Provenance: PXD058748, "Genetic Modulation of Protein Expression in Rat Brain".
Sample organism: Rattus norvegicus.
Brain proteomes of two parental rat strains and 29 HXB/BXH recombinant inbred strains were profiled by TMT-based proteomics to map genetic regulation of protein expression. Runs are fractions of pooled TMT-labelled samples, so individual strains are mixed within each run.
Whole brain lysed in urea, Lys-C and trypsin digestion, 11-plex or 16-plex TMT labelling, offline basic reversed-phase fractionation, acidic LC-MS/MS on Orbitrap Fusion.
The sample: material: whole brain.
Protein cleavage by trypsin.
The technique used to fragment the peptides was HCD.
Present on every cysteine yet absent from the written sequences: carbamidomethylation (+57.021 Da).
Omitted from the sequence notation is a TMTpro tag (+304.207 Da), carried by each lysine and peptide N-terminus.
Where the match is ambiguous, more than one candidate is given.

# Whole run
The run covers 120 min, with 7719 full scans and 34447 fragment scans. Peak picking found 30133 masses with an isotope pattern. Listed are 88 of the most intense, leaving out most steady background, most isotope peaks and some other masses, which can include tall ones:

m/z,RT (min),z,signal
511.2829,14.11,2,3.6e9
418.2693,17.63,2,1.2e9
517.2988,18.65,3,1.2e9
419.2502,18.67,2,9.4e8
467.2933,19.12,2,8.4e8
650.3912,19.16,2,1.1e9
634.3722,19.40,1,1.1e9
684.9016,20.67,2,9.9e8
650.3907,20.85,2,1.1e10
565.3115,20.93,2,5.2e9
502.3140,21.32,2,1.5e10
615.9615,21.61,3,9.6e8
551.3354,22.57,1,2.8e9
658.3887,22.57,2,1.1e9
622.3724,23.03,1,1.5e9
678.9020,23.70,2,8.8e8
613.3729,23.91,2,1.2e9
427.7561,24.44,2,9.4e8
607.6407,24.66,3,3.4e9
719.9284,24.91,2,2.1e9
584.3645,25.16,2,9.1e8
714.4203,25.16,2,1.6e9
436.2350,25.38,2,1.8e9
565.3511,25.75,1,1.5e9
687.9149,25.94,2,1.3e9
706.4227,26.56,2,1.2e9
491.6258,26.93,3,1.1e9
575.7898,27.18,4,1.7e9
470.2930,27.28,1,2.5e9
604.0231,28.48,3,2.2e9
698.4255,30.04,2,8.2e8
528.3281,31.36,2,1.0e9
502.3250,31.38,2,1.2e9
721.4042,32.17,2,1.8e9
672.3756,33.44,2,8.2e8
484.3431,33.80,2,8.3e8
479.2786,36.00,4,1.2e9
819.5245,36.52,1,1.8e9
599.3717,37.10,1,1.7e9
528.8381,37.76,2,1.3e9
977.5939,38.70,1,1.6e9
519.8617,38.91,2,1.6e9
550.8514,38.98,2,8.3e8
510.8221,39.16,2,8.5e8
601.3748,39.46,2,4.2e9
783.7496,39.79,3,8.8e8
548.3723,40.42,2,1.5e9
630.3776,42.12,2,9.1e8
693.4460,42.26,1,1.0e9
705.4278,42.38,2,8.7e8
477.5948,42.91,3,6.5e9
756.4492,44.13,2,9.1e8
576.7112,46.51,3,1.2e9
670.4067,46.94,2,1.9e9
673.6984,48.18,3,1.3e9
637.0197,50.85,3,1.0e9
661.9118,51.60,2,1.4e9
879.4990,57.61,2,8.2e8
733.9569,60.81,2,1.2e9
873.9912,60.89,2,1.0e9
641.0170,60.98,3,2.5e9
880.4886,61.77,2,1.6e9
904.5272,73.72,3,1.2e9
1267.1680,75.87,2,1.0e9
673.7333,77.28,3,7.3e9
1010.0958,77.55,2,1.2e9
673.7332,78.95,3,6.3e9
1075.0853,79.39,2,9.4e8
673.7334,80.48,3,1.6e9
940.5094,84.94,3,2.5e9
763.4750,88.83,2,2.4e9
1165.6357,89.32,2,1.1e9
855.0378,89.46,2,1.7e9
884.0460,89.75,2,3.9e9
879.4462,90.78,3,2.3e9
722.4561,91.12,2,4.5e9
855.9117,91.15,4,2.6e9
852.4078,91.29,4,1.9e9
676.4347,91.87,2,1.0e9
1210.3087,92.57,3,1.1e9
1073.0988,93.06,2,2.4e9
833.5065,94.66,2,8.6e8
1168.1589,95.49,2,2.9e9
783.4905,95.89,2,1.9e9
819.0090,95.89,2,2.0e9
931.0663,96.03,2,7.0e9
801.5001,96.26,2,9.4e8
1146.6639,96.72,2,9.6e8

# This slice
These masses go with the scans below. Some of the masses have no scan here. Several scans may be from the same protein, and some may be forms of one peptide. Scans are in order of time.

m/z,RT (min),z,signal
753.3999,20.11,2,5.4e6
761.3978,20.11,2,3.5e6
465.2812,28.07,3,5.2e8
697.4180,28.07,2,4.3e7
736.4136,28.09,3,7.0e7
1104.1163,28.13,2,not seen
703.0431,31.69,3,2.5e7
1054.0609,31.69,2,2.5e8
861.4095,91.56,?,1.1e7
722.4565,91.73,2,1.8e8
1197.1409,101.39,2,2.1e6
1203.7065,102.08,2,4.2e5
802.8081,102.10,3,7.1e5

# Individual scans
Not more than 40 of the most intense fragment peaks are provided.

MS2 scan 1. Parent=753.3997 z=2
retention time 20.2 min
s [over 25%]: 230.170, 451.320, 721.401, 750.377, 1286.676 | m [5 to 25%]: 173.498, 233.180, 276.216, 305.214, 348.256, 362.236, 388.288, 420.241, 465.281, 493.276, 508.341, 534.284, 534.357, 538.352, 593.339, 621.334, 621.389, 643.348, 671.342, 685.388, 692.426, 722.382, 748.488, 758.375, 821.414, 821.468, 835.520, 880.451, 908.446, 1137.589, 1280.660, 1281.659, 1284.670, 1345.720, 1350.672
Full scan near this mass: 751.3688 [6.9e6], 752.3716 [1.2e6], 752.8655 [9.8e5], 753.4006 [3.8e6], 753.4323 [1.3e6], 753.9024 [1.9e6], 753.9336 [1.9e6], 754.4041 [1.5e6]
Candidates, best first:
- GMQEASM(+15.99)K, probability 99%
Protein: Amphiphysin (Amph, O08838)
Annotated peaks:
intact tag: 305.214
b1+: 362.236
y1+: 451.320
a2+: 465.281
b2+: 493.276
y2-CH4SO+: 534.357
a3+: 593.339
b3+: 621.334
y3-CH4SO+: 621.389
y3+: 685.388
y4-CH4SO+: 692.426
prec-CH4SO++: 721.401
a4+: 722.382
b4+: 750.377
b5+: 821.414
y5-CH4SO+: 821.468
a6+: 880.451
b6+: 908.446

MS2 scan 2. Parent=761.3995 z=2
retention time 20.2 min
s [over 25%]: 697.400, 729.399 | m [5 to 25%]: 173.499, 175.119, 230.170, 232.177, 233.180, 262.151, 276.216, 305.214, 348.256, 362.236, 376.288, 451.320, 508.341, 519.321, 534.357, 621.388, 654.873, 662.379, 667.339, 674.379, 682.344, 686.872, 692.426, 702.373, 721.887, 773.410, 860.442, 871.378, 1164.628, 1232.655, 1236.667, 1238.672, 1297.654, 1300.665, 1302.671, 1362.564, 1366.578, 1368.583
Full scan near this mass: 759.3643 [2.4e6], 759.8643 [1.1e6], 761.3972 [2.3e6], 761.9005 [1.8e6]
Candidates, best first:
- GM(+15.99)QEASM(+15.99)K, probability 90%
Protein: Amphiphysin (Amph, O08838)
Annotated peaks:
intact tag: 305.214
b1+: 362.236
y1+: 451.320
y2-CH4SO+: 534.357
y3-CH4SO+: 621.388
y4-CH4SO+: 692.426
b4-CH4SO+: 702.373
prec-CH4SO++: 729.399
b5-CH4SO+: 773.410
b6-CH4SO+: 860.442

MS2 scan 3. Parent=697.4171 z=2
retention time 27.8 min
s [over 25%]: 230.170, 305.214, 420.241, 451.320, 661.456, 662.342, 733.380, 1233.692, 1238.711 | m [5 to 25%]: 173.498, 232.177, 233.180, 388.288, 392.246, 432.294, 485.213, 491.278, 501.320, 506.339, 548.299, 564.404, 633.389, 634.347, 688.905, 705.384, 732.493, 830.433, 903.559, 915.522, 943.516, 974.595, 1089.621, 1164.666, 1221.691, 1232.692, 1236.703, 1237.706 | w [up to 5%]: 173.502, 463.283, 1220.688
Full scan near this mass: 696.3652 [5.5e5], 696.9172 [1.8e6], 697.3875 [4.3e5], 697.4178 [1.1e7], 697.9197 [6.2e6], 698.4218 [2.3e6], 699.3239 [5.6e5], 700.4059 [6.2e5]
Candidates, best first:
- DAGNAPLK, probability 99%
Protein: Filamin B (Flnb, A0A0G2JXT8)
Annotated peaks:
intact tag: 305.214
a1+: 392.246
b1+: 420.241
y1+: 451.320
a2+: 463.283
b2+: 491.278
b3+: 548.299
y2+: 564.404
a4+: 634.347
y3+: 661.456
b4+: 662.342
prec-NH3++: 688.905
a5+: 705.384
y4+: 732.493
b5+: 733.380
b6+: 830.433
y6+: 903.559
a7+: 915.522
b7+: 943.516
y7+: 974.595

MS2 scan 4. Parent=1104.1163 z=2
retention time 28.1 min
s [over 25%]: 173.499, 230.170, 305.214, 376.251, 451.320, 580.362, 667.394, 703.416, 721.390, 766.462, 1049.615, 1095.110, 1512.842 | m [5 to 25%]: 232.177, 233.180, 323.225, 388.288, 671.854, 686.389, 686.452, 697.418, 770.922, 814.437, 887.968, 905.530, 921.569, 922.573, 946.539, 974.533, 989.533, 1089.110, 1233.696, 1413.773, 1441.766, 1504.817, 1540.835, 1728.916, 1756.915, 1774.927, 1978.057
Candidates, best first:
- AGGGRPSSPSPSVVSEK, probability 99%
Protein: Calcium dependent secretion activator (Cadps, A0A8I6B2G7)
Annotated peaks:
intact tag: 305.214
b1+: 376.251
y1+: 451.320
y2+: 580.362
y3+: 667.394
b12++: 671.854
b5-NH3+: 686.389
b5+: 703.416
b13++: 721.390
y4+: 766.462
b14++: 770.922
b15++: 814.437
a8+: 946.539
b8+: 974.533
y7+: 1049.615
prec-H2O++: 1095.110
y9+: 1233.696
a13+: 1413.773
b13+: 1441.766
y12+: 1504.817
a14+: 1512.842
b14+: 1540.835
a16+: 1728.916
b16+: 1756.915

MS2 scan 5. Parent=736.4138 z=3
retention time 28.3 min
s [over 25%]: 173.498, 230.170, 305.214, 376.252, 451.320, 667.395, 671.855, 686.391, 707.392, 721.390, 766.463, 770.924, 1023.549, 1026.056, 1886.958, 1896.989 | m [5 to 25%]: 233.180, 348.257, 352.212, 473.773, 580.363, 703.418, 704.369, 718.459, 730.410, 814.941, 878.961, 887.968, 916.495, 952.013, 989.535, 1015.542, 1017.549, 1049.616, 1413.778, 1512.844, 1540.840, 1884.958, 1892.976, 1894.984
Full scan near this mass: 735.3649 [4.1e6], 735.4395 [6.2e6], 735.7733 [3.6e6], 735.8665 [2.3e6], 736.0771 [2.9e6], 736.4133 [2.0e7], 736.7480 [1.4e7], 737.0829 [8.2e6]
The same neutral mass as scan 4, at another charge and at about the same time. The peaks in common include that scan's b13++, b14+, b14++, y1+, y2+, y3+, y4+ and y7+.
Candidates, best first:
- AGGGRPSSPSPSVVSEK, probability 99%
Protein: Calcium dependent secretion activator (Cadps, A0A8I6B2G7)
Annotated peaks:
intact tag: 305.214
a1+: 348.257
b5++: 352.212
b1+: 376.252
y1+: 451.320
y2+: 580.363
y3+: 667.395
b12++: 671.855
b5-NH3+: 686.391
b5+: 703.418
b13++: 721.390
prec-H2O+++: 730.410
y4+: 766.463
b14++: 770.924
b16++: 878.961
y16++: 916.495
y7+: 1049.616
a14+: 1512.844
b14+: 1540.840

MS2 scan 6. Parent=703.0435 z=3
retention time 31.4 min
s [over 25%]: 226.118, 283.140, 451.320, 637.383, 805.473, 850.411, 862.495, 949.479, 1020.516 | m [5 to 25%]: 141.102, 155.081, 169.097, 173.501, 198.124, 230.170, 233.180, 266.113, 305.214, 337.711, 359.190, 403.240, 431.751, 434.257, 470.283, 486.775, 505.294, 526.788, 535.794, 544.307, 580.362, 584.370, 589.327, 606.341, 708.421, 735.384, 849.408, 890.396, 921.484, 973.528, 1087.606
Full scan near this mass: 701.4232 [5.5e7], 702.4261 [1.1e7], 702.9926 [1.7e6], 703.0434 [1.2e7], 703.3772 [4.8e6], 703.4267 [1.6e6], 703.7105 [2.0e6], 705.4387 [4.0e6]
Candidates, best first:
- EATEDVAPQGPAGEK, probability 99%
Protein: Amphiphysin (Amph, O08838)
Annotated peaks:
int(AP-CO): 141.102
int(GP): 155.081
int(AP): 169.097
int(PQ-CO): 198.124
int(PQ): 226.118
int(PQG): 283.140
intact tag: 305.214
y5++: 403.240
y6++: 431.751
b1+: 434.257
y1+: 451.320
y7-H2O++: 486.775
b2+: 505.294
y8-NH3++: 535.794
y8++: 544.307
y2+: 580.362
b3+: 606.341
y3+: 637.383
y4+: 708.421
b4+: 735.384
y5+: 805.473
b5+: 850.411
y6+: 862.495
a6+: 921.484
b6+: 949.479
y7-NH3+: 973.528
b7+: 1020.516
y8+: 1087.606

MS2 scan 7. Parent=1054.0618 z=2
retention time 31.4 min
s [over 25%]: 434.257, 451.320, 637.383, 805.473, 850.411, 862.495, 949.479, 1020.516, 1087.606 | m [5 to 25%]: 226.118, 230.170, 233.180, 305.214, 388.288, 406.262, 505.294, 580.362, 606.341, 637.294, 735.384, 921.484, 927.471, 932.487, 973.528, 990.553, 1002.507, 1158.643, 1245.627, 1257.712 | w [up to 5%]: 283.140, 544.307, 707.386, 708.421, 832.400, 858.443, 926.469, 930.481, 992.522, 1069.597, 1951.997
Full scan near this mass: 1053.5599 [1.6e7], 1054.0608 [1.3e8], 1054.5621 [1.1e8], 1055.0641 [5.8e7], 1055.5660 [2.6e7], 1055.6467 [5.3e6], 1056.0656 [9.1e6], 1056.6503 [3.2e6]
Same neutral mass as scan 6, in a different charge state and at about the same time. Shared peaks include scan 6's y1+, y2+, y3+, y4+, y5+, y6+, y8+ and y8++.
Candidates, best first:
- EATEDVAPQGPAGEK, probability 99%
Protein: Amphiphysin (Amph, O08838)
Annotated peaks:
int(PQ): 226.118
int(PQG): 283.140
intact tag: 305.214
a1+: 406.262
b1+: 434.257
y1+: 451.320
b2+: 505.294
y8++: 544.307
y2+: 580.362
b3+: 606.341
y3+: 637.383
a4+: 707.386
y4+: 708.421
b4+: 735.384
y5+: 805.473
b5-H2O+: 832.400
b5+: 850.411
y6+: 862.495
a6+: 921.484
b6+: 949.479
y7-NH3+: 973.528
y7+: 990.553
a7+: 992.522
b7-H2O+: 1002.507
b7+: 1020.516
y8-H2O+: 1069.597
y8+: 1087.606
y9+: 1158.643
b9+: 1245.627
y10+: 1257.712

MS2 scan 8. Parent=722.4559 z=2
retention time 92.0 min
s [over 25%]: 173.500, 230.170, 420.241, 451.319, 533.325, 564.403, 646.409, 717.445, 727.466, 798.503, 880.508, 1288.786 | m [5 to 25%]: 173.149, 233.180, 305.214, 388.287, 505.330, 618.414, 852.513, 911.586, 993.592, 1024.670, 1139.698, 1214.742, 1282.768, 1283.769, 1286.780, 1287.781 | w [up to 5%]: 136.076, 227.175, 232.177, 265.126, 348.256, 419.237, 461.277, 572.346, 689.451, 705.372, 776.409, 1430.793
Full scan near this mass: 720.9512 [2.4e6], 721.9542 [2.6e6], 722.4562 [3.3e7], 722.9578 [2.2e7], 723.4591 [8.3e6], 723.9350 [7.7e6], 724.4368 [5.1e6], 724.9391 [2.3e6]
Candidates, best first:
- DLLFSIK, probability 90%
Protein: RCG37539, isoform CRA_b (rCG_37539, A6KIC2)
Annotated peaks:
int(LL): 227.175
intact tag: 305.214
b1+: 420.241
y1+: 451.319
int(LLFS): 461.277
a2+: 505.330
b2+: 533.325
y2+: 564.403
a3+: 618.414
b3+: 646.409
y4+: 798.503
a5+: 852.513
b5+: 880.508
y5+: 911.586
b6+: 993.592
y6+: 1024.670

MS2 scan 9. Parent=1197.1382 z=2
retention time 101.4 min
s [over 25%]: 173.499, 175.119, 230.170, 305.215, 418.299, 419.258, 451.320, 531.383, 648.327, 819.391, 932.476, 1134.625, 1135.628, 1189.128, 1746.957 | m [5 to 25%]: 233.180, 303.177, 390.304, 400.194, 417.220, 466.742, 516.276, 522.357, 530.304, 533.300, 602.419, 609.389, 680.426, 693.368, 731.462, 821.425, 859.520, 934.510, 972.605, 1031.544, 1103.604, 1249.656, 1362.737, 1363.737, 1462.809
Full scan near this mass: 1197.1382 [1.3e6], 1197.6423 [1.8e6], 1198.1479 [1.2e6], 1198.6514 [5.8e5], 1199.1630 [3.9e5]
Candidates, best first:
- NNDGNLVIDSLLQYINQR, probability 99%
Protein: Mesoderm-specific transcript homolog protein (Mest, Q6P5P5)
Annotated peaks:
y1+: 175.119
y2+: 303.177
intact tag: 305.215
y3-NH3+: 400.194
y3+: 417.220
b1+: 419.258
b2-NH3+: 516.276
y4+: 530.304
b2+: 533.300
b3+: 648.327
y5+: 693.368
b5+: 819.391
y6+: 821.425
b6+: 932.476
y7+: 934.510
b7+: 1031.544
y9+: 1134.625
y9+ isotope: 1135.628
y10+: 1249.656
y11+: 1362.737

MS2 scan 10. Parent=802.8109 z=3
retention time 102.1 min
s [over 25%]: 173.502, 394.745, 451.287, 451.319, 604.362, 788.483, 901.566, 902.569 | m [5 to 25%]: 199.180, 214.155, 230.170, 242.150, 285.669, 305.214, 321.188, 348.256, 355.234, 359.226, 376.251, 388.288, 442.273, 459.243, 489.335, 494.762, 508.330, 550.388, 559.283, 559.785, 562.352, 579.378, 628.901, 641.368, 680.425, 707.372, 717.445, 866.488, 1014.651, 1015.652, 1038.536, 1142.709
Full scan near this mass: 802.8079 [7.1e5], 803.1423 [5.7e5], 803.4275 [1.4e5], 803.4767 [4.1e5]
Candidates, best first:
- AIDLALLQLLGDGETQK, probability 99%
Protein: Glutamate receptor ionotropic, NMDA 2C (Grin2c, Q00961)
Annotated peaks:
int(LQ-CO): 214.155
int(LQ): 242.150
intact tag: 305.214
a1+: 348.256
int(LLQ): 355.234
b1+: 376.251
y1+: 451.319
b2+: 489.335
y2-NH3+: 562.352
y2+: 579.378
b3+: 604.362
y3+: 680.425
b4+: 717.445
b5+: 788.483
y5+: 866.488
b6+: 901.566
b6+ isotope: 902.569
b7+: 1014.651
b7+ isotope: 1015.652
y7+: 1038.536
b8+: 1142.709

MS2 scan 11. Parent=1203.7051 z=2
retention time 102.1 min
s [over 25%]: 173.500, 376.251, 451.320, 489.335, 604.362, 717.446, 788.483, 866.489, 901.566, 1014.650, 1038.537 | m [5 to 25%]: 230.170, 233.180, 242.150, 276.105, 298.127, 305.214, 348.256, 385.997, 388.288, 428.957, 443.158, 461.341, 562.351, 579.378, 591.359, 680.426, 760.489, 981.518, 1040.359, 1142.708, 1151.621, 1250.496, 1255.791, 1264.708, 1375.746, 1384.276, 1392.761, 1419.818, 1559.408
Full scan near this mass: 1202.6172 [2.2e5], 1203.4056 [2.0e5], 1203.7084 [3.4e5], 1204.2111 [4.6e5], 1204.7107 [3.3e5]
The same neutral mass as scan 10, at another charge and at about the same time. The peaks in common include scan 10's b6+, b7+, b8+, y1+, y2+, y3+, y5+ and y7+.
Candidates, best first:
- AIDLALLQLLGDGETQK, probability 99%
Protein: Glutamate receptor ionotropic, NMDA 2C (Grin2c, Q00961)
Annotated peaks:
int(LQ): 242.150
intact tag: 305.214
a1+: 348.256
b1+: 376.251
y1+: 451.320
a2+: 461.341
b2+: 489.335
y2-NH3+: 562.351
y2+: 579.378
b3+: 604.362
y3+: 680.426
b4+: 717.446
a5+: 760.489
b5+: 788.483
y5+: 866.489
b6+: 901.566
y6+: 981.518
b7+: 1014.650
y7+: 1038.537
b8+: 1142.708
y8+: 1151.621
b9+: 1255.791
y9+: 1264.708
y10-NH3+: 1375.746
y10+: 1392.761

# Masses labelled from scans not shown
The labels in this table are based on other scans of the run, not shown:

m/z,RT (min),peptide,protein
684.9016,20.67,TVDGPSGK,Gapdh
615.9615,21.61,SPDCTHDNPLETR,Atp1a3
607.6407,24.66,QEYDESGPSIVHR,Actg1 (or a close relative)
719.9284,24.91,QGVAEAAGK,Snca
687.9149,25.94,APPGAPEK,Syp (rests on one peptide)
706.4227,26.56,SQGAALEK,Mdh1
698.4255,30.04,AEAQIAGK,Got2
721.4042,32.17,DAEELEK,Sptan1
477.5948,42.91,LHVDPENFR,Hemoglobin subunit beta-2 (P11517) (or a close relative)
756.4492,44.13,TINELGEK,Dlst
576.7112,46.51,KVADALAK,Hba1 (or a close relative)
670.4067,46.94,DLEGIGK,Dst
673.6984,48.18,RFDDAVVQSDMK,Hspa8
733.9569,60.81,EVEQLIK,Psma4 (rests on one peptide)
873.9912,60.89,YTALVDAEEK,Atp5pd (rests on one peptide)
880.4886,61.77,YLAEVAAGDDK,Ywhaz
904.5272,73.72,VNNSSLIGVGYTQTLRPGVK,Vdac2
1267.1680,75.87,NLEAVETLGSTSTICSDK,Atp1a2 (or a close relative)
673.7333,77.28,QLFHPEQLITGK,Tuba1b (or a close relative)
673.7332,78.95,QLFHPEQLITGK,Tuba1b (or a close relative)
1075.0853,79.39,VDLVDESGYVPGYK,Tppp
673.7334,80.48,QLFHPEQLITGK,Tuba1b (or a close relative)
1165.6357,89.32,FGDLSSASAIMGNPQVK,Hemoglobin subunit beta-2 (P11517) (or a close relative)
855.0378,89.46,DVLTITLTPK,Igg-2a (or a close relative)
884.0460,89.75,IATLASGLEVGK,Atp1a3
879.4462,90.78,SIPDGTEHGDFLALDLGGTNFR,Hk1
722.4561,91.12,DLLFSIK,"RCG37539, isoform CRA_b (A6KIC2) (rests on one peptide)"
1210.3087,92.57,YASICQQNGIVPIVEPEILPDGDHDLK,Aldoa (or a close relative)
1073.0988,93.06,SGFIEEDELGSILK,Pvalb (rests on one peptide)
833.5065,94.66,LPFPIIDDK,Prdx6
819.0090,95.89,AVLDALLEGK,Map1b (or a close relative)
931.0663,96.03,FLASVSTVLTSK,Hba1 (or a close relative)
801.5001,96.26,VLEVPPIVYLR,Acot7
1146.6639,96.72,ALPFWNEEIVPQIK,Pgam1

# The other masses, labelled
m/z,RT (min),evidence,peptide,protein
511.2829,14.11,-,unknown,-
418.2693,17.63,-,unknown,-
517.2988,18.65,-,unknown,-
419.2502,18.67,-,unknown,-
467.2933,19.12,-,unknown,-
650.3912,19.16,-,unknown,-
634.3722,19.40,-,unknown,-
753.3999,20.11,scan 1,GMQEASM(+15.99)K,Amph
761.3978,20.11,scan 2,GM(+15.99)QEASM(+15.99)K,Amph
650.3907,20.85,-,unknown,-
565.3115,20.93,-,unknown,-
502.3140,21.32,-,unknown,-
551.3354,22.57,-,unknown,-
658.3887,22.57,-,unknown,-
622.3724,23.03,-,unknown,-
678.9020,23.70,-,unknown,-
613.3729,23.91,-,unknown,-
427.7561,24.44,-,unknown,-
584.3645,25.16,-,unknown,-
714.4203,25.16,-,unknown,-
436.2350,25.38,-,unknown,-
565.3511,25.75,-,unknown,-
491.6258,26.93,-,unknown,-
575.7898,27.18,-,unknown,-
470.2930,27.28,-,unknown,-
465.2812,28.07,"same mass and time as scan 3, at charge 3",DAGNAPLK,Flnb
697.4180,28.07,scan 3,DAGNAPLK,Flnb
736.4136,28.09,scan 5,AGGGRPSSPSPSVVSEK,Cadps
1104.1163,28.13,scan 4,AGGGRPSSPSPSVVSEK,Cadps
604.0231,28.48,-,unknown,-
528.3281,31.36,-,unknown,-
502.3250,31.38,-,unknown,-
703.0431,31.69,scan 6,EATEDVAPQGPAGEK,Amph
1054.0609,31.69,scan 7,EATEDVAPQGPAGEK,Amph
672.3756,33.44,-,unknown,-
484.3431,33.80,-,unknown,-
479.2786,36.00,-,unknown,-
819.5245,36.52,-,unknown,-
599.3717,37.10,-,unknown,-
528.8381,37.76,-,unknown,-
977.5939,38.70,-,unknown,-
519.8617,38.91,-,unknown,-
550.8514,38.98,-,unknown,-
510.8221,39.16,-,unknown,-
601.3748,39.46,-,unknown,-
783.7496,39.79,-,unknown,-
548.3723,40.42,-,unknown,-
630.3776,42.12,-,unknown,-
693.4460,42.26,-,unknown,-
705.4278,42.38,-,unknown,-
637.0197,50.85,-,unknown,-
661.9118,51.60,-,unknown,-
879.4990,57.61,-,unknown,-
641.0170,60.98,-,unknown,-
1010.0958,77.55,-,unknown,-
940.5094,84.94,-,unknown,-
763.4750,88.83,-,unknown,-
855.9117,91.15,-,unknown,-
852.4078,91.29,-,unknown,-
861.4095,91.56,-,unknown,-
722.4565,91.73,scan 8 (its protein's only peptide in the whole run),DLLFSIK,"RCG37539, isoform CRA_b (A6KIC2) (rests on one peptide)"
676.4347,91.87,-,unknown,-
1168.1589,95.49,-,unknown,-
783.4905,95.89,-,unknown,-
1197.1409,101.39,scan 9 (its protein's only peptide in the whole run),NNDGNLVIDSLLQYINQR,Mest (rests on one peptide)
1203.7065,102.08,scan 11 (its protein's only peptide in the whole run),AIDLALLQLLGDGETQK,Grin2c (rests on one peptide)
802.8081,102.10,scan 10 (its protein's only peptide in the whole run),AIDLALLQLLGDGETQK,Grin2c (rests on one peptide)

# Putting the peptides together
- Scans 1, 2, 6 and 7: 2 peptides of Amphiphysin (Amph, O08838). These scans cover residues 69-76 and 557-571 of its 683 residues.